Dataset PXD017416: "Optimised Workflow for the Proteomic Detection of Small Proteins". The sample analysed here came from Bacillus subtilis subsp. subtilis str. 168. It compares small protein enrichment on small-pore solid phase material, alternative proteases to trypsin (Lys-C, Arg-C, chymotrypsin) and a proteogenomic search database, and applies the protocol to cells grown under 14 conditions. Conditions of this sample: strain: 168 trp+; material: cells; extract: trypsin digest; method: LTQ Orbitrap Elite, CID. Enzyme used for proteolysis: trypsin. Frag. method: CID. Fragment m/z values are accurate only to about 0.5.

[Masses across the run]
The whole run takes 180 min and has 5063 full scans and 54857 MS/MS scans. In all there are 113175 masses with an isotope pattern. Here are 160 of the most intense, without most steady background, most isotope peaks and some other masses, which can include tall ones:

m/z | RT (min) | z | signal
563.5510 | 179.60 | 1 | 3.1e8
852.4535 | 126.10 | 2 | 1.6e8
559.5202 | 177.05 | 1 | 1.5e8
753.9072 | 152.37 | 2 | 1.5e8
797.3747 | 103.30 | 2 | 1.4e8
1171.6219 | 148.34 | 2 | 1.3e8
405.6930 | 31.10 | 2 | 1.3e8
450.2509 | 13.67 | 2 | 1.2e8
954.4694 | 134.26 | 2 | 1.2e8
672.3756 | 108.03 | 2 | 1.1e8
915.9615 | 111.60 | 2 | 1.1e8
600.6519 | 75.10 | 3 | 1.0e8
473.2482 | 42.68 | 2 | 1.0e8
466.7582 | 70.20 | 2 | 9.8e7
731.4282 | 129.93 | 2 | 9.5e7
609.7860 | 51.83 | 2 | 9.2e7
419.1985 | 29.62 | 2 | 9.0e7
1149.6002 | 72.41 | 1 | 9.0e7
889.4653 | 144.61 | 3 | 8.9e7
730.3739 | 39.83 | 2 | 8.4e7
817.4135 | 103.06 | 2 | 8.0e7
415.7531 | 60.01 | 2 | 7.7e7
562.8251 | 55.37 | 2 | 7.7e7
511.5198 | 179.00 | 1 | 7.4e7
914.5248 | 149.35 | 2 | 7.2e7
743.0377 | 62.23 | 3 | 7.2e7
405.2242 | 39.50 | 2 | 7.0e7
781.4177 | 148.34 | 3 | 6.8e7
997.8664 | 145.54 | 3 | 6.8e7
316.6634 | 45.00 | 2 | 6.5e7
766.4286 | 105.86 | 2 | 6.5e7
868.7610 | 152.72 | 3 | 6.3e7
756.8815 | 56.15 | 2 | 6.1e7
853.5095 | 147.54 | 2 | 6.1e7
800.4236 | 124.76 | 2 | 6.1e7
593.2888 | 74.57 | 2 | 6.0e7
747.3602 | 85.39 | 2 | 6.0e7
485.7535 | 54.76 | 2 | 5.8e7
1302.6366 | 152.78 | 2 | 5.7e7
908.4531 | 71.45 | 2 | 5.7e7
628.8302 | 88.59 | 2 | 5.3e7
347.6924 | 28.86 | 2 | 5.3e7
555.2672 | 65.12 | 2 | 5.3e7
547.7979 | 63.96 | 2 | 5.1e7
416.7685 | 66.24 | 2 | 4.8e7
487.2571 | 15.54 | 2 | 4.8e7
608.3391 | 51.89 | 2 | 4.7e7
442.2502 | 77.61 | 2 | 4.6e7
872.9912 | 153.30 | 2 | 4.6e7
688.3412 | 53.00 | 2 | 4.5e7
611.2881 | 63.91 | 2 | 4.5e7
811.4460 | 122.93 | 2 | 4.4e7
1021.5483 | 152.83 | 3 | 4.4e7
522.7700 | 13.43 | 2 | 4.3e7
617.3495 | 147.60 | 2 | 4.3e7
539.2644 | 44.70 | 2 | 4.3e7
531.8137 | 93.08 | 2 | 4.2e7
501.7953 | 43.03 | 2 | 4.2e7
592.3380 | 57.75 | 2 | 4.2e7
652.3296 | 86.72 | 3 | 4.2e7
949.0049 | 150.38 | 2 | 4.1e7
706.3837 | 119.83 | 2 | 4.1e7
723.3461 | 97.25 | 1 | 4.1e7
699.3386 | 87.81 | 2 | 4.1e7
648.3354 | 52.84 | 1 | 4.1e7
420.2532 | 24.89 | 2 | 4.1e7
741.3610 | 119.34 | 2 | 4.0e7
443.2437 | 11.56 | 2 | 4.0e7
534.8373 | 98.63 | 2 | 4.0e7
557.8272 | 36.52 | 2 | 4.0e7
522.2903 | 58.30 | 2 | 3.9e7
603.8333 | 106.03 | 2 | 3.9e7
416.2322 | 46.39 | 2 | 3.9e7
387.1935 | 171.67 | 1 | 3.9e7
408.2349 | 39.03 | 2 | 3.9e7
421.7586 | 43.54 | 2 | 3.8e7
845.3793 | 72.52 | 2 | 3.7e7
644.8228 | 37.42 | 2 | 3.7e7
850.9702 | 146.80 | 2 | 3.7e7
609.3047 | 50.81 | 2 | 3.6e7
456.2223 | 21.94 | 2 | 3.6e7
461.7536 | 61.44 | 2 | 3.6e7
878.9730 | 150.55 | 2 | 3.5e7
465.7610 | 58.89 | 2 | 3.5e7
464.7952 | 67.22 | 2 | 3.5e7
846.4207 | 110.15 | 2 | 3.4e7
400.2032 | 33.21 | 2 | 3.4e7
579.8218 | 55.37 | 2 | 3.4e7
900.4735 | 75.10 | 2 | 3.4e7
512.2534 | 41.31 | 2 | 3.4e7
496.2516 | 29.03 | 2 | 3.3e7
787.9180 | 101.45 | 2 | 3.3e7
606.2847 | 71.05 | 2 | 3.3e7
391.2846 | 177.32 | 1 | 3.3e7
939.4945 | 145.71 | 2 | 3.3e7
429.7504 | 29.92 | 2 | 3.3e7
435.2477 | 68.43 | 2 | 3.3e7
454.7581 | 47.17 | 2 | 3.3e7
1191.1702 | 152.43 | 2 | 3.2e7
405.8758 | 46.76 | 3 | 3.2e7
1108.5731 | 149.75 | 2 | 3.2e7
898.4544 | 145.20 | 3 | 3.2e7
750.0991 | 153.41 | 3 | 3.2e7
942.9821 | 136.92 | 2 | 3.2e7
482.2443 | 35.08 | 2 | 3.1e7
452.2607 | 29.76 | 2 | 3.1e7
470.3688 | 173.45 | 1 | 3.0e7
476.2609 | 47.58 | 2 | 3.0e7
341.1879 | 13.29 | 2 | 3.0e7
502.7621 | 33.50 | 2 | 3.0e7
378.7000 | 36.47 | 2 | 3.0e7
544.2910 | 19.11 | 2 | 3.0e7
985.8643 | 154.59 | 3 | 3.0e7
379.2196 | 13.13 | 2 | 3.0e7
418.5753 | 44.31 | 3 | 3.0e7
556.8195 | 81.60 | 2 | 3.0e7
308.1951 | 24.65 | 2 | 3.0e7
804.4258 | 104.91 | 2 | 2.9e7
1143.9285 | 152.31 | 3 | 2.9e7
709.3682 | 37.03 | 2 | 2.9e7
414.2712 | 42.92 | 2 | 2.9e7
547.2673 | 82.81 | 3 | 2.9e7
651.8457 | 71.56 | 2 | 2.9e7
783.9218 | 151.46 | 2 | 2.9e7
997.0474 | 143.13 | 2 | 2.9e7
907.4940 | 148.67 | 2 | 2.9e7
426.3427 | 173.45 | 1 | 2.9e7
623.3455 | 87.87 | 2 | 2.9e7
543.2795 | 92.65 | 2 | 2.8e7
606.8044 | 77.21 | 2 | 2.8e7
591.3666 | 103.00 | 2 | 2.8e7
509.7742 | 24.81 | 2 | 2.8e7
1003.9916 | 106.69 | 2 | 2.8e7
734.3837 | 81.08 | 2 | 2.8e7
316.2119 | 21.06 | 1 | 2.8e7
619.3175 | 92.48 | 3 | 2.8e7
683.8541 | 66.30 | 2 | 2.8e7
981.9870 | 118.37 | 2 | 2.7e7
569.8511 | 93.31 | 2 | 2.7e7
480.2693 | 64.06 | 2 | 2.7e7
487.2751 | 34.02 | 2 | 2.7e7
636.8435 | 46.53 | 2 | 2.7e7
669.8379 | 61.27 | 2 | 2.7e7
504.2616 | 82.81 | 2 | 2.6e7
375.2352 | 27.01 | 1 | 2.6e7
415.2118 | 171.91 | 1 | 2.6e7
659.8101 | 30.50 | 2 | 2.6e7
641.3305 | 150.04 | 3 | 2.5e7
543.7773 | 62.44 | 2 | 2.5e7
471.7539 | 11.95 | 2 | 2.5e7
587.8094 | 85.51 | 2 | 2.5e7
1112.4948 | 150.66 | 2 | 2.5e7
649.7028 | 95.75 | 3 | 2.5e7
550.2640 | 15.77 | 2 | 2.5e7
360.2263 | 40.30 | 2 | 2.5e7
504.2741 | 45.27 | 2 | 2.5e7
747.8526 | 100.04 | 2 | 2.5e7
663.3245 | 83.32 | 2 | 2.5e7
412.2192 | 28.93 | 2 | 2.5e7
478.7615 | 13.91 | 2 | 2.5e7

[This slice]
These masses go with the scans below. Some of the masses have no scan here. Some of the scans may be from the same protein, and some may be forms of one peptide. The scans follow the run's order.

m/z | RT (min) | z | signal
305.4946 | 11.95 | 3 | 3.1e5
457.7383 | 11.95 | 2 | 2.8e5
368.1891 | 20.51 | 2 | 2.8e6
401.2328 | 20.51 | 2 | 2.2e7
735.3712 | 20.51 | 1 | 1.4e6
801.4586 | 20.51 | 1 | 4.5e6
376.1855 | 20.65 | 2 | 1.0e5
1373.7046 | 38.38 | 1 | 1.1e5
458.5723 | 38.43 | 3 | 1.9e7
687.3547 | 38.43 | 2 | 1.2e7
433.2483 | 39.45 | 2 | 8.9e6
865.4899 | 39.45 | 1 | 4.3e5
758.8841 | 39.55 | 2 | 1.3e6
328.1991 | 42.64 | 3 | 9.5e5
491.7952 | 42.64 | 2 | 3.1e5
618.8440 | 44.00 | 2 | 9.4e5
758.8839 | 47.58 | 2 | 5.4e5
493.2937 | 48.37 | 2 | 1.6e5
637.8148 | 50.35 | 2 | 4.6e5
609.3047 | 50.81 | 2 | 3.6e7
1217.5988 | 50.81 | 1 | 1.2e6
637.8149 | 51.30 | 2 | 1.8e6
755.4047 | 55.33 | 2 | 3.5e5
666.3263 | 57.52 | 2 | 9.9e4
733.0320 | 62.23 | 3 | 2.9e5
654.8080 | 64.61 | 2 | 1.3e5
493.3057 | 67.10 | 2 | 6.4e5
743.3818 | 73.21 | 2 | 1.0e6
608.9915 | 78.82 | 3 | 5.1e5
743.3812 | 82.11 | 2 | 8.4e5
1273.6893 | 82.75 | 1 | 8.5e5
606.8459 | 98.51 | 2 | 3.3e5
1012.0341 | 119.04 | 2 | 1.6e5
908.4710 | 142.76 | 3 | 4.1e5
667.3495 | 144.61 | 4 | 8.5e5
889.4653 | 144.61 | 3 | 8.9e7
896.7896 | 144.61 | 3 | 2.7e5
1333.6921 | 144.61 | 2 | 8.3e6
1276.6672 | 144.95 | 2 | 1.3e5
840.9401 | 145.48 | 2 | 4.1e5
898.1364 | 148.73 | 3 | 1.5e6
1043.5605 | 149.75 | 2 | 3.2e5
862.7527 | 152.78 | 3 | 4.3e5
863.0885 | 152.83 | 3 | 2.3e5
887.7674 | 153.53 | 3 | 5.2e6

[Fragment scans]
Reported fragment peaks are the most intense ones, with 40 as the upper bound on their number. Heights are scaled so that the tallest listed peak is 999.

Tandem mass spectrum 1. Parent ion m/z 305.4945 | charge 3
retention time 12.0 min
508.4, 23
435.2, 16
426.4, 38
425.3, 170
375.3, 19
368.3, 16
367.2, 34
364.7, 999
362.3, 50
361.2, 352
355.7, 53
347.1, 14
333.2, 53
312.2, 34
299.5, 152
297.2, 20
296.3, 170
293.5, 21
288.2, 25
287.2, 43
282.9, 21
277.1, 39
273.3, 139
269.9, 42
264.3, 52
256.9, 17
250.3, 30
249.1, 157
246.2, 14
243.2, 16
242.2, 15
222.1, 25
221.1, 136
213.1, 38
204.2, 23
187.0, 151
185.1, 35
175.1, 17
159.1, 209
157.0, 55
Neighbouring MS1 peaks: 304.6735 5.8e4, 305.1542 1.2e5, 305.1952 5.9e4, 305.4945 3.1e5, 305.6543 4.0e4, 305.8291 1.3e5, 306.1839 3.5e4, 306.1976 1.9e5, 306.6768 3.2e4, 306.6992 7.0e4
Peptide: SVSEHSIR
Conf.: 0.95
Annotation: a2+ 159.1, b2+ 187.0, prec-H2O+++ 299.5, y6++ 364.7

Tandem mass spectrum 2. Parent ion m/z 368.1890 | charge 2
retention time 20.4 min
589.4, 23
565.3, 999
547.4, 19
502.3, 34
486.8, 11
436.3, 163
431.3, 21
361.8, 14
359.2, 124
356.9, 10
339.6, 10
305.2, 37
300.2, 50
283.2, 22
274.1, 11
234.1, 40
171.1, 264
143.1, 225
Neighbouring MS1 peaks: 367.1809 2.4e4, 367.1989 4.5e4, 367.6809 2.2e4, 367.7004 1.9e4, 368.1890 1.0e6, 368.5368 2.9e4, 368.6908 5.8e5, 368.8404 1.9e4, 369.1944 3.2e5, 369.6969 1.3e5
Peptide: GLEMASK
Conf.: 0.99
Annotation: a2+ 143.1, b2+ 171.1, y2+ 234.1, b3+ 300.2, y3+ 305.2, prec-H2O++ 359.2, b4+ 431.3, y4+ 436.3, b5+ 502.3, y5+ 565.3, b6+ 589.4

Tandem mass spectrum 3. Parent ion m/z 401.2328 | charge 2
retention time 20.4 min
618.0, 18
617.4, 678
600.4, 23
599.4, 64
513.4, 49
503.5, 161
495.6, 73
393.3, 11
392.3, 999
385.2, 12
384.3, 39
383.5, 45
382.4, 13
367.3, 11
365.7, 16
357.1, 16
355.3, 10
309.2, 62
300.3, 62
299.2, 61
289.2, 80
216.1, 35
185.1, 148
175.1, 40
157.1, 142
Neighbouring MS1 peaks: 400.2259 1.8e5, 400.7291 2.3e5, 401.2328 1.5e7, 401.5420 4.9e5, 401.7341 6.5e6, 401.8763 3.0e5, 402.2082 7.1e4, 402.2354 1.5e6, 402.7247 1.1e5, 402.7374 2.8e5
Peptide: ALNTLNR
Conf.: 0.99
Annotation: y1-H2O+ or a2+ 157.1, y1+ 175.1, b2+ 185.1, y2+ 289.2, b3+ 299.2, y5-H2O++ 300.3, y5++ 309.2, prec-H2O++ 392.3, y4+ 503.5, b5+ 513.4, y5+ 617.4

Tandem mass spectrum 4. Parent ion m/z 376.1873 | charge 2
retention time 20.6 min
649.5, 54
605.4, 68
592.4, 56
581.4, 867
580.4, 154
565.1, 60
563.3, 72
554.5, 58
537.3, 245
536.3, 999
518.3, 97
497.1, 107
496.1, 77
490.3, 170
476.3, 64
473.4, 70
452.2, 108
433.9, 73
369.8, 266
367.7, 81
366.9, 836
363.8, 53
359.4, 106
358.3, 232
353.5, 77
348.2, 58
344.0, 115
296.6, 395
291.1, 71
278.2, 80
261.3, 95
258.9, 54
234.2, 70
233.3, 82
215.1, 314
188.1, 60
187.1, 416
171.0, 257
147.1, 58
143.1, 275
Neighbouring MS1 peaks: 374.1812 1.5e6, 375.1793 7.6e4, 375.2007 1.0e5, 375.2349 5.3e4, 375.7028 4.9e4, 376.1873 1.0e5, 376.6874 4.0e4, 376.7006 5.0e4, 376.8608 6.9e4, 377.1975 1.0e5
Against scan 2, this peptide measures about 16.00 Da heavier. Recurring here: that scan's b2+. Shifted by that mass: that scan's b5+ to 518.3, b6+ to 605.4, y4+ to 452.2, y5+ to 581.4.
Peptide: GLEM(ox)ASK
Conf.: 0.90
Annotation: a2+ 143.1, y1+ 147.1, b2+ 171.0, y5++ 291.1, prec-H2O++ 366.9, y4+ 452.2, b5+ 518.3, y5-H2O+ 563.3, y5+ 581.4, b6+ 605.4

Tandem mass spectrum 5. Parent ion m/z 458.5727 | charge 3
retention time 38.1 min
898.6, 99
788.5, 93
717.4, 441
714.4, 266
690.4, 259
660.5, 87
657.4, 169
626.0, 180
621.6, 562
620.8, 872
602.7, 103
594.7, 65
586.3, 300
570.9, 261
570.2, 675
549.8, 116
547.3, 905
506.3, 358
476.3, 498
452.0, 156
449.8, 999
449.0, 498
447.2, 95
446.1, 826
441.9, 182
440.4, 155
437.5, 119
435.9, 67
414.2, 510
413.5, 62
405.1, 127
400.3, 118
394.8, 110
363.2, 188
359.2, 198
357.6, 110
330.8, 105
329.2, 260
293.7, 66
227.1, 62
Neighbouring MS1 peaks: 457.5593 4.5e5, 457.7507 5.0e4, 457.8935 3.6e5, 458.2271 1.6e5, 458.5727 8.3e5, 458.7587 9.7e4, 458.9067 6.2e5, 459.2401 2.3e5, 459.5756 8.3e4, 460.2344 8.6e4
Peptide: RAGDDAAGLAISEK
Conf.: 0.99
Annotation: b6++ 293.7, b7++ 329.2, y6++ 330.8, b8++ 357.6, y7++ 359.2, y3+ 363.2, y8++ 394.8, b4+ 400.3, b9++ 414.2, b10++ 449.8, y4+ 476.3, b11++ 506.3, y5+ 547.3, b12++ 549.8, b6+ 586.3, b7+ 657.4, y6+ 660.5, b8+ 714.4, y7+ 717.4, y8+ 788.5, b10+ 898.6

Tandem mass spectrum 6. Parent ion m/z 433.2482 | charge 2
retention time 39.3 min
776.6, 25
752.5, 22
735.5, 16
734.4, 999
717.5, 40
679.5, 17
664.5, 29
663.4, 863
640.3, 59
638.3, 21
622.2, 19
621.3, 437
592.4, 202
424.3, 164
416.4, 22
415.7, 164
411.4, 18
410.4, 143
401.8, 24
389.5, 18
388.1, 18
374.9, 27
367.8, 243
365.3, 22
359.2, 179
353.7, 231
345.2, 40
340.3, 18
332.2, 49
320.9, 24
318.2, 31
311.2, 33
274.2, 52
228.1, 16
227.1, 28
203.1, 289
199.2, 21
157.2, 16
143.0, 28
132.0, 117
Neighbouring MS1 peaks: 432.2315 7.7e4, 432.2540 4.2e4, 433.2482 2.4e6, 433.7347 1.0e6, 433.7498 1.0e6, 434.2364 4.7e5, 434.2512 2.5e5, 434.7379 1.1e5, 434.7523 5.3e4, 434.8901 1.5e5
Peptide: INHNIAAL
Conf.: 0.99
Annotation: y1+ 132.0, y2+ 203.1, y3+ 274.2, b3+ 365.3, b7++ 367.8, prec-H2O++ 424.3, b5+ 592.4, y6-NH3+ 621.3, y6-NH3+ isotope 622.2, y6+ 638.3, b6+ 663.4, b6+ isotope 664.5, b7-NH3+ 717.5, b7+ 734.4, y7+ 752.5

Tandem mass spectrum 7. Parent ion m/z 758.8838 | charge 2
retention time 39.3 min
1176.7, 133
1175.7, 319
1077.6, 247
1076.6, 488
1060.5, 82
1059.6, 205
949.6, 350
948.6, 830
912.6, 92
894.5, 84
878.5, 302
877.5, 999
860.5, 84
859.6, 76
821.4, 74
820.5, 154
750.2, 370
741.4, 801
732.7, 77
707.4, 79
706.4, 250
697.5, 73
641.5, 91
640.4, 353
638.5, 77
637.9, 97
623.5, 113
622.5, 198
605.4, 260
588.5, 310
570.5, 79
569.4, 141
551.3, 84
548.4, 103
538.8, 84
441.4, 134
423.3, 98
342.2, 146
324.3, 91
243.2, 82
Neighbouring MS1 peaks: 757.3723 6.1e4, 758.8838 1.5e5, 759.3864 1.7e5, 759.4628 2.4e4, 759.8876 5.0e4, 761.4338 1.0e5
Peptide: ELVVQAGNTGTQD(cam)K
Conf.: 0.65
Not ruled out: ELVVQAGNTGTQDK(cam) (prob. 0.05)
Localization is not certain.
Annotation for the leading candidate: b2+ 243.2, b3-H2O+ 324.3, b3+ 342.2, b4-H2O+ 423.3, b4+ 441.4, y10++ 538.8, y4+ 548.4, b5-H2O+ 551.3, b5+ 569.4, y11++ 588.5, y5+ 605.4, b6-H2O+ 622.5, y12++ 637.9, b6+ 640.4, b6+ isotope 641.5, b7+ 697.5, y6+ 706.4, y6+ isotope 707.4, prec-H2O++ 750.2, y7+ 820.5, y7+ isotope 821.4, y8-H2O+ 859.6, y8-NH3+ 860.5, y8+ 877.5, y8+ isotope 878.5, b9-H2O+ 894.5, b9+ 912.6, y9+ 948.6, y9+ isotope 949.6, y10-NH3+ 1059.6, y10-NH3+ isotope 1060.5, y10+ 1076.6, y10+ isotope 1077.6, y11+ 1175.7, y11+ isotope 1176.7

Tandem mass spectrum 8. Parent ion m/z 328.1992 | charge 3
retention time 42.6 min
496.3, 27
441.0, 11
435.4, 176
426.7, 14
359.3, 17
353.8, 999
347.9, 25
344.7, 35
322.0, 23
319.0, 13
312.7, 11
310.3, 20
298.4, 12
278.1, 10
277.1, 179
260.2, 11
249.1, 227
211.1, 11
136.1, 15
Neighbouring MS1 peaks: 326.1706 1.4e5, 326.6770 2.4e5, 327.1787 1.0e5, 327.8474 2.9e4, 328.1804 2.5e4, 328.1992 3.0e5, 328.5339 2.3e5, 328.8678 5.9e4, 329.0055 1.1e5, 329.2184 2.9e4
Peptide: IYPIHALR
Conf.: 0.99
Annotation: a2+ or y4++ 249.1, b2+ 277.1, y6-H2O++ 344.7, y6++ 353.8, y7++ 435.4, y4+ 496.3

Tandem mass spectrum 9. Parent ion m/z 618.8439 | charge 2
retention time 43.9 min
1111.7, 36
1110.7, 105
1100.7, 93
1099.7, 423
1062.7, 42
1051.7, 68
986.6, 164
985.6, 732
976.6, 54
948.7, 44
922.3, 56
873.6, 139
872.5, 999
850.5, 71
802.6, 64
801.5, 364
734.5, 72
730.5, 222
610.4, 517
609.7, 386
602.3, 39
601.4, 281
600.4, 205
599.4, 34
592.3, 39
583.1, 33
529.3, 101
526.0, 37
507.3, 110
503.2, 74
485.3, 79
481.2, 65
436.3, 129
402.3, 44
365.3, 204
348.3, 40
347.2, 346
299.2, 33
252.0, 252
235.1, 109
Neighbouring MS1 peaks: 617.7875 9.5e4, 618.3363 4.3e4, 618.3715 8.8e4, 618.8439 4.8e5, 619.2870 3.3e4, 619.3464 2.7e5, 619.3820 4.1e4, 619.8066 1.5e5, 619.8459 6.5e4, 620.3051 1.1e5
Compared with scan 3, the neutral mass is about 435.22 Da heavier. Shared peaks include scan 3's y4+. Moved by the same mass: scan 3's b3+ to 734.5 (b7+ here), b5+ to 948.7 (b9+ here).
Peptide: HNIAALNTLNR
Conf.: 0.99
Annotation: b2-NH3+ 235.1, b2+ 252.0, b3-H2O+ 347.2, b3+ 365.3, y3+ 402.3, b4+ 436.3, y4-H2O+ 485.3, y4+ 503.2, b5+ 507.3, y5-H2O+ 599.4, y5-NH3+ 600.4, prec-H2O++ 609.7, y6+ 730.5, b7+ 734.5, y7+ 801.5, y7+ isotope 802.6, y8+ 872.5, y8+ isotope 873.6, b9+ 948.7, y9+ 985.6, y9+ isotope 986.6, b10+ 1062.7, y10+ 1099.7, y10+ isotope 1100.7

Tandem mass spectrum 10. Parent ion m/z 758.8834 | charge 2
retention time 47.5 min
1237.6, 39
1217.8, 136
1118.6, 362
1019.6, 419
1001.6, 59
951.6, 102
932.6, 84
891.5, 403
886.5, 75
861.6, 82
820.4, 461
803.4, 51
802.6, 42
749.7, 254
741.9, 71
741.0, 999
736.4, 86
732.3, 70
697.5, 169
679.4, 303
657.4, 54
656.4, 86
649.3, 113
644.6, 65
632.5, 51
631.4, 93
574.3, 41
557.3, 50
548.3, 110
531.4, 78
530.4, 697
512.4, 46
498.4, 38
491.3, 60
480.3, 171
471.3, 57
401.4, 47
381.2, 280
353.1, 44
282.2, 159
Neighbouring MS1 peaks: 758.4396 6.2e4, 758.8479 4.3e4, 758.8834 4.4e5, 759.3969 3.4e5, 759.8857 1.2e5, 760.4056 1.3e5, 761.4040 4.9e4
Peptide: E(cam)LVVQAGNTGTQDK
Conf.: 0.45
Not ruled out: (cam)-ELVVQAGNTGTQDK (prob. 0.10)
Localization is not certain.
Annotation for the leading candidate: b2-H2O+ 282.2, b3-H2O+ 381.2, b4-H2O+ 480.3, y4+ 491.3, b4+ 498.4, y5-H2O+ 530.4, y5-H2O+ isotope 531.4, y5+ 548.3, y6-H2O+ 631.4, y6+ 649.3, b6-H2O+ 679.4, b6+ 697.5, b7-H2O+ 736.4, y8-H2O+ 802.6, y8-NH3+ 803.4, y8+ 820.4, y9+ 891.5, b9-H2O+ 951.6, y10-H2O+ 1001.6, y10+ 1019.6, y11+ 1118.6, y12+ 1217.8, b12-H2O+ 1237.6

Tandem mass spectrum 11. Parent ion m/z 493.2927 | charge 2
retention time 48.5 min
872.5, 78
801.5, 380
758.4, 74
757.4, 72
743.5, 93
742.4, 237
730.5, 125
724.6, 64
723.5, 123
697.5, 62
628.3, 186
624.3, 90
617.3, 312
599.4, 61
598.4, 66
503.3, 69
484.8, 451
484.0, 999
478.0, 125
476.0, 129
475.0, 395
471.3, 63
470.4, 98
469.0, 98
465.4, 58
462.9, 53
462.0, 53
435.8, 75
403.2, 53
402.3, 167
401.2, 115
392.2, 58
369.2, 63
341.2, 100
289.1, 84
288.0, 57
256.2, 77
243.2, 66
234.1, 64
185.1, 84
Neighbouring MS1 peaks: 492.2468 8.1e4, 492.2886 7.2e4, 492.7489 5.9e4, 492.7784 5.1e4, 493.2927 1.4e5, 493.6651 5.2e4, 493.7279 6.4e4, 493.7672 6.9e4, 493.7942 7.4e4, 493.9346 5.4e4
Against scan 3, this peptide measures about 184.12 Da heavier. Shared peaks include that scan's y2+, y4+ and y5+. Shifted by that mass, divided by the ion's charge: that scan's b2+ to 369.2 (b4+ here), b5+ to 697.5 (b7+ here), y5++ to 401.2 (y7++ here).
Peptide: IAALNTLNR
Conf.: 0.99
Annotation: b2+ 185.1, y4-H2O++ 243.2, b3+ 256.2, y2+ 289.1, a4+ 341.2, b4+ 369.2, y7-H2O++ 392.2, y7++ 401.2, y3+ 402.3, y3+ isotope 403.2, b5-H2O+ 465.4, prec-H2O++ 484.0, y4+ 503.3, y5+ 617.3, b7+ 697.5, y6+ 730.5, y7+ 801.5, y8+ 872.5

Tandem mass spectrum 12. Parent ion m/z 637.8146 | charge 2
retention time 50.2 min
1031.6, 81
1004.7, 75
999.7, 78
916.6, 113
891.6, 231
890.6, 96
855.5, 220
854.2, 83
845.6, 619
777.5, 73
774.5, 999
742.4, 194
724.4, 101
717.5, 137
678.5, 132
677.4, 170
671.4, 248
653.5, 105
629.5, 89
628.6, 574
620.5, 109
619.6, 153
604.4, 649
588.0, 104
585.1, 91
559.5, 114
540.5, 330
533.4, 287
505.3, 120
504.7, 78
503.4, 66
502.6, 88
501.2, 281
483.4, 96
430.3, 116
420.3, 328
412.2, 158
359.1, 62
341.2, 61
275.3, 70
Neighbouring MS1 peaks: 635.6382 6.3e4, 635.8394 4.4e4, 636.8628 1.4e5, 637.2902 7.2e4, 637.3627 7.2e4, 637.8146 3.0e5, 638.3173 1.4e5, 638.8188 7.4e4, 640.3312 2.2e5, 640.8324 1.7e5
Peptide: AGDDAAGLAISE(cam)K
Conf.: 0.65
Annotation: b4-H2O+ 341.2, b4+ 359.1, b5-H2O+ 412.2, y3+ 420.3, b5+ 430.3, b6+ 501.2, y4+ 533.4, y5+ 604.4, prec-H2O++ 628.6, b8+ 671.4, y6+ 717.5, b9-H2O+ 724.4, b9+ 742.4, y7+ 774.5, y8+ 845.6, b10+ 855.5, y9+ 916.6, y10+ 1031.6

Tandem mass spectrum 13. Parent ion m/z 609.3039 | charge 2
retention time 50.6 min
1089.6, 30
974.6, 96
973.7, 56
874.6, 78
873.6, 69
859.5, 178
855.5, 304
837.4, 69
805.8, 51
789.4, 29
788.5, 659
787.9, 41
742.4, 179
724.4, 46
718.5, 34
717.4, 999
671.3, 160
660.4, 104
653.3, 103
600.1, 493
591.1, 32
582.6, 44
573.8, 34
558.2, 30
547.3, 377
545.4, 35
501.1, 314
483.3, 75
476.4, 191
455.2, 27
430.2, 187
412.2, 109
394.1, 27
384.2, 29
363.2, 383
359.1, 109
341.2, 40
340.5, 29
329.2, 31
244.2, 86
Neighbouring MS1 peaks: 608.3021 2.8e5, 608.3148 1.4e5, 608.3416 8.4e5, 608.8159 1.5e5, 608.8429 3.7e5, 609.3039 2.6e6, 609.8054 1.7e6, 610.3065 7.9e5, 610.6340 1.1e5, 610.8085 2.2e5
Compared with scan 5, the neutral mass is about 156.10 Da lighter. The peaks in common include scan 5's y3+, y4+, y5+, y6+, y7+ and y8+. Shifted by that mass: that scan's b4+ to 244.2 (b3+ here), b6+ to 430.2 (b5+ here), b7+ to 501.1 (b6+ here), b8+ to 558.2 (b7+ here), b10+ to 742.4 (b9+ here).
Peptide: AGDDAAGLAISEK
Conf.: 0.99
Annotation: b3+ 244.2, b4-H2O+ 341.2, b4+ 359.1, y3+ 363.2, b5-H2O+ 412.2, b5+ 430.2, y4+ 476.4, b6-H2O+ 483.3, b6+ 501.1, y11++ 545.4, y5+ 547.3, b7+ 558.2, y12++ 573.8, prec-H2O++ 600.1, b8-H2O+ 653.3, y6+ 660.4, b8+ 671.3, y7+ 717.4, y7+ isotope 718.5, b9-H2O+ 724.4, b9+ 742.4, y8+ 788.5, y8+ isotope 789.4, b10-H2O+ 837.4, b10+ 855.5, y9+ 859.5, y10+ 974.6, y11+ 1089.6

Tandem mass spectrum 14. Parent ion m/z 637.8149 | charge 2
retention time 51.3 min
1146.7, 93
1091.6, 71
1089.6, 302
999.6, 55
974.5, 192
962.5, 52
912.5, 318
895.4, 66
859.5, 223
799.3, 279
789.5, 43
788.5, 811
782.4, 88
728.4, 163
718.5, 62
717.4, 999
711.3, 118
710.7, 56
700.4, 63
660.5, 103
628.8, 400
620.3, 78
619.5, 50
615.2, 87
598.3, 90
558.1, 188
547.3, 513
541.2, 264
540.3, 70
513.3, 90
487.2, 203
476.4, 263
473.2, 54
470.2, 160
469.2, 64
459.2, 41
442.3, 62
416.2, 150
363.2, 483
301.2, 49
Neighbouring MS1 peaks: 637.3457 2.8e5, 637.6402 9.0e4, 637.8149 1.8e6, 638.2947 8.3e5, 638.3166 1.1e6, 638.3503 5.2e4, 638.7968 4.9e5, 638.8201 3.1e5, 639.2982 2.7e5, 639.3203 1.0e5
Relative to scan 13, the neutral mass is about 57.02 Da heavier. Recurring here: that scan's y4+, y5+, y6+, y7+, y8+, y9+, y10+ and y11+. Moved by the same mass: scan 13's b3+ to 301.2, b4+ to 416.2, b5+ to 487.2, b6+ to 558.1, b7+ to 615.2.
Peptide: (cam)-AGDDAAGLAISEK
Conf.: 0.65
Not ruled out: AGD(cam)DAAGLAISEK (prob. 0.05)
Localization is not certain.
Annotation for the leading candidate: b3+ 301.2, y3+ 363.2, b4+ 416.2, b5-H2O+ 469.2, b5-NH3+ 470.2, y4+ 476.4, b5+ 487.2, b6-H2O+ 540.3, y5+ 547.3, b6+ 558.1, b7-NH3+ 598.3, b7+ 615.2, prec-H2O++ 628.8, y6+ 660.5, b8-NH3+ 711.3, y7+ 717.4, y7+ isotope 718.5, b8+ 728.4, y8+ 788.5, y8+ isotope 789.5, b9+ 799.3, y9+ 859.5, b10-NH3+ 895.4, b10+ 912.5, y10+ 974.5, b11+ 999.6, y11+ 1089.6, y12+ 1146.7

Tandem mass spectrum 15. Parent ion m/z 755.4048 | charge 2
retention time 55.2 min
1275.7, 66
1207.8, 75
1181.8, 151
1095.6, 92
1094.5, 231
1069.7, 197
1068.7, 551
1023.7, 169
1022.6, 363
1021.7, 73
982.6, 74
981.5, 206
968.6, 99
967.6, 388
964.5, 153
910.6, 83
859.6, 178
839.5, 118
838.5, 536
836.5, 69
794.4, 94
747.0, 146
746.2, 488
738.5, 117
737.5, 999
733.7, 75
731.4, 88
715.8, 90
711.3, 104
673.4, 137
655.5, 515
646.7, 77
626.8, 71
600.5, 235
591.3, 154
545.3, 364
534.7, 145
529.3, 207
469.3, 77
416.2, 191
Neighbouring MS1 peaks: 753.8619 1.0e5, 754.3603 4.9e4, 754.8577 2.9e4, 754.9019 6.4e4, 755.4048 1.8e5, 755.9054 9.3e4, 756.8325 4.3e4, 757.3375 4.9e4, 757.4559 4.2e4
Peptide: AEGALTETHAILQR
Conf.: 0.99
Annotation: y3+ 416.2, y4+ 529.3, y10++ 591.3, y5+ 600.5, y11++ 626.8, y12-H2O++ 646.7, y12++ 655.5, y6+ 737.5, y6+ isotope 738.5, prec-H2O++ 746.2, y7+ 838.5, y7+ isotope 839.5, b9+ 910.6, y8+ 967.6, y8+ isotope 968.6, b10+ 981.5, b10+ isotope 982.6, y9+ 1068.7, y9+ isotope 1069.7, b11+ 1094.5, b11+ isotope 1095.6, y10+ 1181.8, b12+ 1207.8

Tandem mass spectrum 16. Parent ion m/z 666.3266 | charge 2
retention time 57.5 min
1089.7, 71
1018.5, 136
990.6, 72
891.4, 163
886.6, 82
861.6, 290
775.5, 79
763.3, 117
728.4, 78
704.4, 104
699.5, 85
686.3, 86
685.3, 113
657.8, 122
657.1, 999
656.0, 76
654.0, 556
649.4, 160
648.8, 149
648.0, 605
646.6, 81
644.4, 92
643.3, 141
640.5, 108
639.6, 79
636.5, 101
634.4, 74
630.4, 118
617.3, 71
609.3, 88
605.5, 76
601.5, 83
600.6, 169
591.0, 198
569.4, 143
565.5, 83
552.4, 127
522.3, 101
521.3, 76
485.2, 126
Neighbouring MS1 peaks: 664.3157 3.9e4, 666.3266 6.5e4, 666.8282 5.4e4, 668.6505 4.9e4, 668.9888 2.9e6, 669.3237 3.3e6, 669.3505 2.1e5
Peptide: ELVVQAGNTGTQD
Conf.: 0.99
Annotation: y5+ 521.3, b5-NH3+ 552.4, b5+ 569.4, y6-H2O+ 617.3, b6+ 640.5, prec-H2O++ 657.1, y8+ 763.3, y9+ 891.4, y10+ 990.6, y11+ 1089.7

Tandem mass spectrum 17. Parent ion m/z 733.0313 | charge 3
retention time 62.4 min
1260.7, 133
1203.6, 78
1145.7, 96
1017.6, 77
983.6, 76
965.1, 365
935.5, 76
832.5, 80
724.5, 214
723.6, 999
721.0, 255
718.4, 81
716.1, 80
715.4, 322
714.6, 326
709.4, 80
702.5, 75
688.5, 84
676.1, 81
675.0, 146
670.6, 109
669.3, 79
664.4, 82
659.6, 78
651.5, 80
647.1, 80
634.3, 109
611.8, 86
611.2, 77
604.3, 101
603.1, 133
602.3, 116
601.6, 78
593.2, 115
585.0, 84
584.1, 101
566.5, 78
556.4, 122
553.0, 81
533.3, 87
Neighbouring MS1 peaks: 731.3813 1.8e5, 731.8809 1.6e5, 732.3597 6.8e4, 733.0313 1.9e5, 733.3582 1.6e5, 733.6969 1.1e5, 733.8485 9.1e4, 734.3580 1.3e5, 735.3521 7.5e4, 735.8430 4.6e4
Peptide: LEHTINNLGASGENLTAAESR
Conf.: 0.70
Annotation: y5+ 533.3, y6+ 634.3, y14++ 688.5, b8+ 935.5

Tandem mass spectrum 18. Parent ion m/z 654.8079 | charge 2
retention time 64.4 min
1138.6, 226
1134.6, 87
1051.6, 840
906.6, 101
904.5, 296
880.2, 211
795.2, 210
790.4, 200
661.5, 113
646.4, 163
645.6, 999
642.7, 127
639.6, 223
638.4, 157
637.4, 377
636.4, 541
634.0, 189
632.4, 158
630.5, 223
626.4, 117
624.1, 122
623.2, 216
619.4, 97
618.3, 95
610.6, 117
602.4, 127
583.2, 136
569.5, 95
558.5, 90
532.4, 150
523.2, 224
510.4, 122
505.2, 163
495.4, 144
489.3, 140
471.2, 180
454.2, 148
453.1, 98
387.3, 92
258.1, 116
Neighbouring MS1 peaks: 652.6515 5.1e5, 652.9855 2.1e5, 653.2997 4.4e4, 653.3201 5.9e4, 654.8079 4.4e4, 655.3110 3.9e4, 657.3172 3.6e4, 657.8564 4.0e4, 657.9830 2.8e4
Peptide: (cam)-LSFNEEEVER
Conf.: 0.80
Annotation: b2+ 258.1, b3-H2O+ 387.3, y4+ 532.4, b5-H2O+ 630.5, prec-H2O++ 645.6, y5+ 661.5, y6+ 790.4, y7+ 904.5, b7+ 906.6, y8+ 1051.6, b9+ 1134.6, y9+ 1138.6

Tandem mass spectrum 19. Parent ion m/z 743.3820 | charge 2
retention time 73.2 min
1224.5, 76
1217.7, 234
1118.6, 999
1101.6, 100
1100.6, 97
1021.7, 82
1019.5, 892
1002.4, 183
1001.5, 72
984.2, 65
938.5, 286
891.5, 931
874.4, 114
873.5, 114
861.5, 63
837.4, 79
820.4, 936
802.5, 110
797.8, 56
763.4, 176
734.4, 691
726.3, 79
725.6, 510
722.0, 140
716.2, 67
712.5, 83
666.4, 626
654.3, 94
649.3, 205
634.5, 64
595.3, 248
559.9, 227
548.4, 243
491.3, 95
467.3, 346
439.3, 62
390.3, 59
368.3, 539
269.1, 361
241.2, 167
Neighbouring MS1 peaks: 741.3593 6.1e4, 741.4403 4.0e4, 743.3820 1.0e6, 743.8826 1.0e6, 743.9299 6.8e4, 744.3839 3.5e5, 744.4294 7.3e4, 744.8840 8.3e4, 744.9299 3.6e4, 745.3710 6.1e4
Peptide: (+26)-ELVVQAGNTGTQDK
Conf.: 0.90
Annotation: a2+ 241.2, b2+ 269.1, b3+ 368.3, y3+ 390.3, a4+ 439.3, b4+ 467.3, y4+ 491.3, y5+ 548.4, y11++ 559.9, b5+ 595.3, y6+ or b6-NH3+ 649.3, b6+ 666.4, prec-H2O++ 734.4, y7+ 763.4, y8-H2O+ 802.5, y8+ 820.4, b8+ 837.4, y9-H2O+ 873.5, y9-NH3+ 874.4, y9+ 891.5, b9+ 938.5, y10-H2O+ 1001.5, y10-NH3+ 1002.4, y10+ 1019.5, y11-H2O+ 1100.6, y11-NH3+ 1101.6, y11+ 1118.6, y12+ 1217.7, b12+ 1224.5

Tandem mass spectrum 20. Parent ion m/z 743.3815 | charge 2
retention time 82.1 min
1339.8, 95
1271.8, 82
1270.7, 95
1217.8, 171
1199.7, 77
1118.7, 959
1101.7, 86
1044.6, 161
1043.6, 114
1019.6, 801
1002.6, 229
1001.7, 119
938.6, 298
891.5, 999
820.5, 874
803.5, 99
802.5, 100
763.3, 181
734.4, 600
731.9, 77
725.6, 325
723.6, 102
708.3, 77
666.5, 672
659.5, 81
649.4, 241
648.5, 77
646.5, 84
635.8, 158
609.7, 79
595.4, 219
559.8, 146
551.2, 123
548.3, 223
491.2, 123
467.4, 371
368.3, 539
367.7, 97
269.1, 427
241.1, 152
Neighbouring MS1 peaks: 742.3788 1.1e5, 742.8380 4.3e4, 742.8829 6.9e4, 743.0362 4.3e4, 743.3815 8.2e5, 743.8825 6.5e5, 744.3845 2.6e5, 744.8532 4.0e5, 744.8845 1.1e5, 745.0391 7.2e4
The same precursor as scan 19, but 9 min later. The peaks in common include that scan's y5+, y7+, y8+, y9+, y10+, y11+, y11++ and y12+.
Peptide: (+26)-ELVVQAGNTGTQDK
Conf.: 0.90
Annotation: a2+ 241.1, b2+ 269.1, b3+ 368.3, b4+ 467.4, y4+ 491.2, y5+ 548.3, y11++ 559.8, b5+ 595.4, y12++ 609.7, b6-H2O+ 648.5, y6+ or b6-NH3+ 649.4, b6+ 666.5, b7+ 723.6, prec-H2O++ 734.4, y7+ 763.3, y8-H2O+ 802.5, y8+ 820.5, y9+ 891.5, b9+ 938.6, y10-NH3+ 1002.6, y10+ 1019.6, y11-NH3+ 1101.7, y11+ 1118.7, y12-H2O+ 1199.7, y12+ 1217.8, b13+ 1339.8

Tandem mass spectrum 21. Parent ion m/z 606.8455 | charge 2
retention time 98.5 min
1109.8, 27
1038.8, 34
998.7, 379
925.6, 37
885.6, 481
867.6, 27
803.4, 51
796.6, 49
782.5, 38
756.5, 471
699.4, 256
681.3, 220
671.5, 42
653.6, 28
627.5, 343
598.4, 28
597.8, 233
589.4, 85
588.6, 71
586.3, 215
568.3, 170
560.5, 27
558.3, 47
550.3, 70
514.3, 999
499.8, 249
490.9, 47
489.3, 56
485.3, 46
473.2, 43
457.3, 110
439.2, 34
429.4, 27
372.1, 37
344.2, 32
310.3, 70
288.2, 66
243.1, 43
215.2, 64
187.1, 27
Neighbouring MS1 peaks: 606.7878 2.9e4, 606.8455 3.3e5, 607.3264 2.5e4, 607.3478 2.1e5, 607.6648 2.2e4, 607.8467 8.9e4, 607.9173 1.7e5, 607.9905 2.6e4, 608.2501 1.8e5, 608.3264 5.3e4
Peptide: ITIEELPELR
Conf.: 0.99
Annotation: a2+ 187.1, b2+ 215.2, y2+ 288.2, b3-H2O+ 310.3, a4+ 429.4, b4-H2O+ 439.2, b4+ 457.3, y8-H2O++ 490.9, y8++ 499.8, y4+ 514.3, y9++ 550.3, a5+ 558.3, b5-H2O+ 568.3, b5+ 586.3, prec-H2O++ 597.8, y5+ 627.5, a6+ 671.5, b6-H2O+ 681.3, b6+ 699.4, y6+ 756.5, b7+ 796.6, y7-H2O+ 867.6, y7+ 885.6, b8+ 925.6, y8+ 998.7

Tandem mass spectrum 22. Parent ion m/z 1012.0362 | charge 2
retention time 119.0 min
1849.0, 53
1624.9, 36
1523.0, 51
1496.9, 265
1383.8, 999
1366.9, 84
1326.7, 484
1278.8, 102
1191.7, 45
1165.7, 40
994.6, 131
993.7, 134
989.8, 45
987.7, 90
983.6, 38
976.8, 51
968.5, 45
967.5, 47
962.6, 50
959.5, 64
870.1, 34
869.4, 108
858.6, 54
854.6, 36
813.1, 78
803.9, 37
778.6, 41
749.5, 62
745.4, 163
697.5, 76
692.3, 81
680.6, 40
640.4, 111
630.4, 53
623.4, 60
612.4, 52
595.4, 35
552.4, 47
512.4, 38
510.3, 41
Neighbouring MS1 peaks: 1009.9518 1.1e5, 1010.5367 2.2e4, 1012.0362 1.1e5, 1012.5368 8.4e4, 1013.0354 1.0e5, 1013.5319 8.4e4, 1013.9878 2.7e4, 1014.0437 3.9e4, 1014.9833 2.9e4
Peptide: VWLQLGPNQEIDELNVR
Conf.: 0.99
Annotation: b4-NH3+ 510.3, b5-NH3+ 623.4, y5+ 630.4, b5+ 640.4, b6-NH3+ 680.6, y12++ 692.3, b6+ 697.5, y6+ 745.4, y14++ 813.1, y7+ 858.6, y15++ 869.4, y16++ 962.6, y8+ 987.7, b10+ 1165.7, b11+ 1278.8, y11+ 1326.7, y12+ 1383.8, y13+ 1496.9, b13+ 1523.0, y14+ 1624.9, b16+ 1849.0

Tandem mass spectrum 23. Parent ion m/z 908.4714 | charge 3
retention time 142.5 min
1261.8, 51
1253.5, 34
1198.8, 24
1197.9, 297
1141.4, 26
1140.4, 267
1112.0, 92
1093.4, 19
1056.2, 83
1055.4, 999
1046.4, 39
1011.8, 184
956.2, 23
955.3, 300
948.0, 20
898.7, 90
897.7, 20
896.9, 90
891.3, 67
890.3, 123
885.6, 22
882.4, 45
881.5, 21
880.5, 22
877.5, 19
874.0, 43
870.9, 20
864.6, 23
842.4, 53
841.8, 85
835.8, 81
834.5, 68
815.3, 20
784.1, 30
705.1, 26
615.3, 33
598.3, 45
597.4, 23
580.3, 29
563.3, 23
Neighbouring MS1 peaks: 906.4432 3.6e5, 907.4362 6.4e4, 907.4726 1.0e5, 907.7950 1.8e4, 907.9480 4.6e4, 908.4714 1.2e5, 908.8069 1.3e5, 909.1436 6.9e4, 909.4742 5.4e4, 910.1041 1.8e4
Peptide: NSQDGISLIQTAEGALTETH(cam)AILQR
Conf.: 0.30
Not ruled out: NSQDGISLIQTAEGALTE(cam)THAILQR (prob. 0.05)
Localization is not certain.
Annotation for the leading candidate: y9++ 563.3, b6-H2O+ 597.4, b6-NH3+ 598.3, b6+ 615.3, y14++ 784.1, y15++ 834.5, y23+++ or b17-H2O++ 841.8, y16++ 898.7, y17++ 955.3, y18++ 1011.8, y19++ 1055.4, y20++ 1112.0, y21++ 1140.4, y22++ 1197.9, y23++ 1261.8

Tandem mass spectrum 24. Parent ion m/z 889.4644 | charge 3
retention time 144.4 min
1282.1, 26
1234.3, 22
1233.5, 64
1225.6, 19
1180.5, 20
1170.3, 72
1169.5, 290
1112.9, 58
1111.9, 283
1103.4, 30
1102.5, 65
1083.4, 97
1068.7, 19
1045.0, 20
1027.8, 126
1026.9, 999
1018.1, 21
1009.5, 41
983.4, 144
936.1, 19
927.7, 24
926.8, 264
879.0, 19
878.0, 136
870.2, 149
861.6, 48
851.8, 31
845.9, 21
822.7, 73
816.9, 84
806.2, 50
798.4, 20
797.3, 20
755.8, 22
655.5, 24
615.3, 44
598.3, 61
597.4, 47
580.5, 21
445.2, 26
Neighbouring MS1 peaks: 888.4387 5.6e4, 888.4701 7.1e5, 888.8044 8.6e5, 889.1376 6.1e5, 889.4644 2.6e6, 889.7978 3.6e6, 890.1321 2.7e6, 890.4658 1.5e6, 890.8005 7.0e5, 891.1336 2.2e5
Peptide: NSQDGISLIQTAEGALTETHAILQR
Conf.: 0.99
Annotation: b4+ 445.2, y16+++ 580.5, b6-NH3+ 598.3, b6+ 615.3, y12++ 655.5, y15++ 806.2, y23-H2O+++ or y23-NH3+++ 816.9, y23+++ 822.7, y16++ 870.2, y17++ 926.8, y18++ 983.4, y19++ 1026.9, y20++ 1083.4, y21++ 1111.9, y22++ 1169.5, y23++ 1233.5

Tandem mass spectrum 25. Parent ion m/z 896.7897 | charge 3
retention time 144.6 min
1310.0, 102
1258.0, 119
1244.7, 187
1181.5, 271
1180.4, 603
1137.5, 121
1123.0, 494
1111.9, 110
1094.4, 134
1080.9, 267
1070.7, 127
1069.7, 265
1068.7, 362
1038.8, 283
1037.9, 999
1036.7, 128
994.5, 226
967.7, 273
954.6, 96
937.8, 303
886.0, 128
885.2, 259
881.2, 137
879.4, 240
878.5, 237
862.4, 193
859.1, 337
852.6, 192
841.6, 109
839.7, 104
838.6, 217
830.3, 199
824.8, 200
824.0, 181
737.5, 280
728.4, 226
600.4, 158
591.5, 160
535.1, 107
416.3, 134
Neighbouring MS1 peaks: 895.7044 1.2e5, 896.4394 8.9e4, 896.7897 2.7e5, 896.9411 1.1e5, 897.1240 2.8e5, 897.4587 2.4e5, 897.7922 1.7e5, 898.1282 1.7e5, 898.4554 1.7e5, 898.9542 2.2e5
Against scan 24, this peptide measures about 21.98 Da heavier. Moved by the same mass, divided by the ion's charge: that scan's y16++ to 881.2, y17++ to 937.8, y18++ to 994.5, y19++ to 1037.9, y20++ to 1094.4.
Peptide: NSQDGISLIQTAEGALTETHAILQR and a sodium ion in place of a proton (+21.982 Da), position not fixed by the fragments
Conf.: 0.90
Annotation: y3+ 416.3, y9++ 535.1, y10++ 591.5, y5+ 600.4, y6+ 737.5, y7+ 838.6, y7+ isotope 839.7, b17-H2O++ 852.6, y24+++ 859.1, y16++ 881.2, y17++ 937.8, y8+ 967.7, y18++ 994.5, y19++ 1037.9, y9+ 1068.7, y9+ isotope 1069.7, b21++ 1080.9, y20++ 1094.4, y21++ 1123.0, b22++ 1137.5, y22++ 1180.4, b24++ 1258.0

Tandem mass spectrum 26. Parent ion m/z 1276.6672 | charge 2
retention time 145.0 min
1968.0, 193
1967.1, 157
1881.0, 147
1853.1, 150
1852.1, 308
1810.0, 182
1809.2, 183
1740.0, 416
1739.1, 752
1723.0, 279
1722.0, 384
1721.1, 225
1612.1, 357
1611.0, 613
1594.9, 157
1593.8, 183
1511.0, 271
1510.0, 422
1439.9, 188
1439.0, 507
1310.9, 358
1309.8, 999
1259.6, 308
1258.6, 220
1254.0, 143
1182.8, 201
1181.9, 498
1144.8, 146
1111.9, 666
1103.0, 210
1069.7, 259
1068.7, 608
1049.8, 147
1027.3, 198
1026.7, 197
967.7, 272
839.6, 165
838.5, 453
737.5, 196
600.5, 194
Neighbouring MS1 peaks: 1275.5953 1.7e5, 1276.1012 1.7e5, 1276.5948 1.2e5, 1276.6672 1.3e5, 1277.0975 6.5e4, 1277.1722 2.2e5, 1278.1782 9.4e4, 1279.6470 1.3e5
Relative to scan 15, this peptide measures about 1042.52 Da heavier. Recurring here: that scan's y5+, y6+, y7+, y8+, y9+ and y10+.
Peptide: SQDGISLIQTAEGALTETHAILQR
Conf.: 0.99
Annotation: y5+ 600.5, y6+ 737.5, y7+ 838.5, y7+ isotope 839.6, y8+ 967.7, b10-NH3+ or y19++ 1026.7, y9+ 1068.7, y9+ isotope 1069.7, y21++ 1111.9, y10+ 1181.9, y10+ isotope 1182.8, y12+ 1309.8, y12+ isotope 1310.9, y13+ 1439.0, y13+ isotope 1439.9, y14+ 1510.0, y14+ isotope 1511.0, y15+ 1611.0, y15+ isotope 1612.1, y16-H2O+ 1721.1, y16-NH3+ 1722.0, y16-NH3+ isotope 1723.0, y16+ 1739.1, y16+ isotope 1740.0, y17+ 1852.1, y17+ isotope 1853.1

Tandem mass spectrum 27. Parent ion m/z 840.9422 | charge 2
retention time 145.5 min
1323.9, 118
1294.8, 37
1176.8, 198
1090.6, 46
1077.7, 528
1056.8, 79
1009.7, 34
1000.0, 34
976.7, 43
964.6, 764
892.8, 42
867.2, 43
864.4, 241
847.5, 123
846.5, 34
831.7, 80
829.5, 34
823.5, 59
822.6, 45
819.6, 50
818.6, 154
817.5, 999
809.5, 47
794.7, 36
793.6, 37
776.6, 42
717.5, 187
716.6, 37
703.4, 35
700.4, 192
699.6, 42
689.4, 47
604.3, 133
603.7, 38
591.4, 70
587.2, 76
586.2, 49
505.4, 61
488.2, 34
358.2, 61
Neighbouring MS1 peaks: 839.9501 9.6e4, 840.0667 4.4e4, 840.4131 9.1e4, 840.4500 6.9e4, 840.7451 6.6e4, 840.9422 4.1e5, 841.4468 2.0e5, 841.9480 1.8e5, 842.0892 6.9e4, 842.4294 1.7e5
Peptide: NDQFVLFPEGFVLR
Conf.: 0.99
Annotation: b3+ 358.2, b4-NH3+ 488.2, b4+ 505.4, b5-NH3+ 587.2, y5+ 591.4, b5+ 604.3, a6+ 689.4, b6-NH3+ 700.4, y6-NH3+ 703.4, b6+ 717.5, y7+ 817.5, y7+ isotope 818.6, b7-H2O+ 846.5, b7-NH3+ 847.5, b7+ 864.4, y8+ 964.6, y9+ 1077.7, b9+ 1090.6, y10+ 1176.8, b11+ 1294.8, y11+ 1323.9

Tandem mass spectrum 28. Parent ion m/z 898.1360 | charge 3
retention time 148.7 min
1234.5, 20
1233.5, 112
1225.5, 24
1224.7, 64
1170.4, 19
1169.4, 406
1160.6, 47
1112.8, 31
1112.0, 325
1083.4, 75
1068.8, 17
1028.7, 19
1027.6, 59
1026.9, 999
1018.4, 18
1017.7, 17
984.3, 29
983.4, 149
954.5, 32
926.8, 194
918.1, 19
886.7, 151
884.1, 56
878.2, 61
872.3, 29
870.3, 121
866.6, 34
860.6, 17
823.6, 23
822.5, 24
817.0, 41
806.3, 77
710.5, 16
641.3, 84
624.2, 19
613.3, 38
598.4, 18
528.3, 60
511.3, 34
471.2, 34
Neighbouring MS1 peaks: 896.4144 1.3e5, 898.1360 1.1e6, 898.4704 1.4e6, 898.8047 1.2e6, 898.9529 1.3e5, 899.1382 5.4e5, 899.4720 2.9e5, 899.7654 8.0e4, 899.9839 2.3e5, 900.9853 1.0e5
Peptide: (+26)-NSQDGISLIQTAEGALTETHAILQR
Conf.: 0.40
Annotation: b4+ 471.2, b5+ 528.3, a6+ 613.3, b6+ 641.3, y16++ 870.3, y17++ 926.8, b9+ 954.5, y18++ 983.4, y19++ 1026.9, y20++ 1083.4, y21++ 1112.0, y22++ 1169.4, y23++ 1233.5

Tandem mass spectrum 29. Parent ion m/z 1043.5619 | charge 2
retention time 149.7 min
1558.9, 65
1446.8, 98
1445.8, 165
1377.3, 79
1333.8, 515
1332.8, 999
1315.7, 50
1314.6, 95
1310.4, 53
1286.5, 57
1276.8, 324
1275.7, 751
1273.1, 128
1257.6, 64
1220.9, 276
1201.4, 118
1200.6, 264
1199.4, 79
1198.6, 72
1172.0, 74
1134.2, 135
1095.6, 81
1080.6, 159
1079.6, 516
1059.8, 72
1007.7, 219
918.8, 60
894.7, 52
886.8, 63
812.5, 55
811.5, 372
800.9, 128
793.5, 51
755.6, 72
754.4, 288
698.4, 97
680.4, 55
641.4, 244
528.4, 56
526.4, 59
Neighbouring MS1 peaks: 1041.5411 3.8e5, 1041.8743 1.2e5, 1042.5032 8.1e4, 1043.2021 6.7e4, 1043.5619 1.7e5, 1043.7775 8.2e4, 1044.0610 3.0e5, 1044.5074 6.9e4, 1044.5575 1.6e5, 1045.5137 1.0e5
Peptide: DIDLALLGPVPTNFSDITGK
Conf.: 0.90
Annotation: b5+ 528.4, b6+ 641.4, b7+ 754.4, b7+ isotope 755.6, b8-H2O+ 793.5, b8+ 811.5, b8+ isotope 812.5, b10+ 1007.7, y10+ 1079.6, y10+ isotope 1080.6, y12-H2O+ 1257.6, y12+ 1275.7, y12+ isotope 1276.8, y13+ 1332.8, y13+ isotope 1333.8, y14+ 1445.8, y14+ isotope 1446.8, y15+ 1558.9

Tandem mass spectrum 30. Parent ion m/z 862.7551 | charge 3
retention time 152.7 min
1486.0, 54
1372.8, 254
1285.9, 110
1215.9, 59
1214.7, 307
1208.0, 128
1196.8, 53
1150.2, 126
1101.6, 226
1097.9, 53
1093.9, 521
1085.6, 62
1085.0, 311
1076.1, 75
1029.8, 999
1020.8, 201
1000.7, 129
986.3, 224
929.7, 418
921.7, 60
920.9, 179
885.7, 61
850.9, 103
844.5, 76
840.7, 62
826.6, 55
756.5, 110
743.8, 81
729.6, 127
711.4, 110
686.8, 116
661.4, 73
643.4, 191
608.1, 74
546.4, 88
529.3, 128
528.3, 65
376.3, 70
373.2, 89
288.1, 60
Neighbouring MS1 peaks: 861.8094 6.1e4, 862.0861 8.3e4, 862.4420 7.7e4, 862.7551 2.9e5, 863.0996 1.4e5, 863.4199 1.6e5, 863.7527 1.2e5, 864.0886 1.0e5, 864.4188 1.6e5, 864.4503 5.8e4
Peptide: ATDLQSIQDEISALTDEID(-h2o)GISNR
Conf.: 0.75
Not ruled out: ATDLQSIQDEISALTD(-h2o)EIDGISNR (prob. 0.05)
Localization is not certain.
Annotation for the leading candidate: b3+ 288.1, a4+ 373.2, y3+ 376.3, y5-H2O+ 528.3, b5+ 529.3, y5+ 546.4, y6+ 643.4, y13++ or b13++ 686.8, b7-H2O+ 711.4, b7+ 729.6, y14++ or b14++ 743.8, y7+ 756.5, b8-NH3+ 840.7, y8+ 885.7, y17++ 929.7, y18++ 986.3, y9+ 1000.7, y19-H2O++ or b19++ 1020.8, y19++ 1029.8, y20-H2O++ or y20-NH3++ 1085.0, y20++ 1093.9, y10+ or b10+ 1101.6, y22++ 1208.0, y11+ or b11+ 1214.7, y12+ 1285.9, y13+ or b13+ 1372.8

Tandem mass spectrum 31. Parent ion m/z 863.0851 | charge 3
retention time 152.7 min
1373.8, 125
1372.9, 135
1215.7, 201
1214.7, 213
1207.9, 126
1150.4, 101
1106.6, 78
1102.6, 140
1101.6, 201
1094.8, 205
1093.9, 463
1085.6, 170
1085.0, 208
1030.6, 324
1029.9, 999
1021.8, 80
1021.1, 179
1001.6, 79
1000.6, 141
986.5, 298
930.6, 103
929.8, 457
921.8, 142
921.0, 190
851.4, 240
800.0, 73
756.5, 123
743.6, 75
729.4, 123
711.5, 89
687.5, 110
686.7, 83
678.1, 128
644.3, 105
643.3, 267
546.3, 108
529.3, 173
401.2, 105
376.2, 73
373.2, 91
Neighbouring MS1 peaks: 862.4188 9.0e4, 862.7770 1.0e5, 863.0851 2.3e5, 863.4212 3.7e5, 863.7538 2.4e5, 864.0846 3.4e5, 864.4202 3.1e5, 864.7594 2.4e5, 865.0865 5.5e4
Peptide: no peptide assigned

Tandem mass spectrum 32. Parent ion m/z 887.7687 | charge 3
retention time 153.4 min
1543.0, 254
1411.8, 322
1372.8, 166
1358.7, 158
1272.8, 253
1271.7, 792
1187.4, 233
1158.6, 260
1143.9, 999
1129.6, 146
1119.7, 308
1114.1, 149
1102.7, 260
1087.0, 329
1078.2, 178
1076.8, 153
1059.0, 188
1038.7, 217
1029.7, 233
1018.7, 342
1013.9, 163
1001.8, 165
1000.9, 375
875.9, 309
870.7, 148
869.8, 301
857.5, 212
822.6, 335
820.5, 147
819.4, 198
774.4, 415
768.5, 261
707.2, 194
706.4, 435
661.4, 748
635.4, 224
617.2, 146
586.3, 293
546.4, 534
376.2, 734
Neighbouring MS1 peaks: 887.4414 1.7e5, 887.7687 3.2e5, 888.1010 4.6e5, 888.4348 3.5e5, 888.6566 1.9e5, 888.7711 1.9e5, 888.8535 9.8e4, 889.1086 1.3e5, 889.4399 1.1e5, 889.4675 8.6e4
Peptide: (cam)-ATDLQSIQDEISALTDEIDGISNR
Conf.: 0.60
Annotation: y3+ 376.2, y5+ 546.4, b5+ 586.3, y11++ 617.2, y6+ 661.4, b7-H2O+ 768.5, y7+ 774.4, b15++ 822.6, b18++ 1000.9, y9+ 1018.7, b9+ or y19-H2O++ 1029.7, y19++ 1038.7, b20-H2O++ 1078.2, b20++ 1087.0, y20++ 1102.7, y10+ 1119.7, b21++ 1143.9, b10+ 1158.6, b22++ 1187.4, b11+ 1271.7, b11+ isotope 1272.8, b12+ 1358.7, y13-H2O+ 1372.8, b13-H2O+ 1411.8, b14+ 1543.0

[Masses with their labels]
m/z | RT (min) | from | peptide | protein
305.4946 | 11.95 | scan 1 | SVSEHSIR | ykoM
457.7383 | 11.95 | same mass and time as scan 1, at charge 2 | SVSEHSIR | ykoM
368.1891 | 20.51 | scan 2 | GLEMASK | hag
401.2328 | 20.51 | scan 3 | ALNTLNR | hag
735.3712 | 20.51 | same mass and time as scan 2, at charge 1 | GLEMASK | hag
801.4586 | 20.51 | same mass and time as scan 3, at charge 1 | ALNTLNR | hag
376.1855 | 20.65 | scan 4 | GLEM(ox)ASK | hag
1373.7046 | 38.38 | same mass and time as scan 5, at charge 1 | RAGDDAAGLAISEK | hag
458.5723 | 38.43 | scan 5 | RAGDDAAGLAISEK | hag
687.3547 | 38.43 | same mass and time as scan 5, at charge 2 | RAGDDAAGLAISEK | hag
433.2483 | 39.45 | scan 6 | INHNIAAL | hag
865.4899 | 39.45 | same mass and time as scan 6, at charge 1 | INHNIAAL | hag
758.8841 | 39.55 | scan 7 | ELVVQAGNTGTQD(cam)K (uncertain) | hag, if the peptide is right
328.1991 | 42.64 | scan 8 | IYPIHALR | ykoM
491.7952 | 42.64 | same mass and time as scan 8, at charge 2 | IYPIHALR | ykoM
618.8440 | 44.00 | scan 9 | HNIAALNTLNR | hag
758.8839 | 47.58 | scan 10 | E(cam)LVVQAGNTGTQDK (only a guess) | hag, if the peptide is right
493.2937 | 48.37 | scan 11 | IAALNTLNR | hag
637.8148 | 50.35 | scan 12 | AGDDAAGLAISE(cam)K (uncertain) | hag, if the peptide is right
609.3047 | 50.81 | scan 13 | AGDDAAGLAISEK | hag
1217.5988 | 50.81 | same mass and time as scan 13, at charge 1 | AGDDAAGLAISEK | hag
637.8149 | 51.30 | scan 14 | (cam)-AGDDAAGLAISEK (uncertain) | hag, if the peptide is right
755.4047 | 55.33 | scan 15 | AEGALTETHAILQR | hag
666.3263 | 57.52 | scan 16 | ELVVQAGNTGTQD | hag
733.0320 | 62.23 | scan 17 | LEHTINNLGASGENLTAAESR (uncertain) | a variant or close relative of hag, if the peptide is right
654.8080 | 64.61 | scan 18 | (cam)-LSFNEEEVER (uncertain) | ykoM, if the peptide is right
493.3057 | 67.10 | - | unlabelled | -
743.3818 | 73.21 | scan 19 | (+26)-ELVVQAGNTGTQDK | hag
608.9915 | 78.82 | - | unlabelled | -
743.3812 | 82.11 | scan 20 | (+26)-ELVVQAGNTGTQDK | hag
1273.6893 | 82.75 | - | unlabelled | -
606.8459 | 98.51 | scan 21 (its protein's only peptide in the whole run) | ITIEELPELR | yosT (rests on one peptide)
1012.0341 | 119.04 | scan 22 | VWLQLGPNQEIDELNVR | ydeJ
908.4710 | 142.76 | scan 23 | NSQDGISLIQTAEGALTETH(cam)AILQR (only a guess) | hag, if the peptide is right
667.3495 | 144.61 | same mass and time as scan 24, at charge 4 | NSQDGISLIQTAEGALTETHAILQR | hag
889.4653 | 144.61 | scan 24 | NSQDGISLIQTAEGALTETHAILQR | hag
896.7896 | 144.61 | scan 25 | NSQDGISLIQTAEGALTETHAILQR plus a sodium ion in place of a proton (+21.982 Da), site not determined | hag
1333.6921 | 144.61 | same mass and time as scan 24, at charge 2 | NSQDGISLIQTAEGALTETHAILQR | hag
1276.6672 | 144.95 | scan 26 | SQDGISLIQTAEGALTETHAILQR | hag
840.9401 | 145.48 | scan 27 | NDQFVLFPEGFVLR | gltC
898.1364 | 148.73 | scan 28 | (+26)-NSQDGISLIQTAEGALTETHAILQR (only a guess) | hag, if the peptide is right
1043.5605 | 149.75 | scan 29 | DIDLALLGPVPTNFSDITGK | gltC
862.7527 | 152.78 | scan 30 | ATDLQSIQDEISALTDEID(-h2o)GISNR (uncertain) | hag, if the peptide is right
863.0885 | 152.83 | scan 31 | unlabelled | -
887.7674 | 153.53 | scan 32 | (cam)-ATDLQSIQDEISALTDEIDGISNR (uncertain) | hag, if the peptide is right

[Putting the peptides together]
- Scans 1 and 8: 2 peptides of Uncharacterized HTH-type transcriptional regulator YkoM (ykoM, O34949). These scans cover residues 27-34 and 114-121 of its 154 residues. Scan 18 may belong here too.
- Scans 2, 3, 4, 5, 6, 9, 11, 13, 15, 16, 19, 20, 24, 25 and 26: 12 peptides of Flagellin (hag, P02968). These scans cover residues 3-15, 38-51, 58-89 and 92-105 of its 304 residues. Scans 7, 10, 12, 14, 17, 23, 28, 30 and 32 may belong here too.
- Scans 27 and 29: 2 peptides of Transcriptional dual regulator GltC (gltC, P20668). These scans cover residues 140-159 and 189-202 of its 300 residues.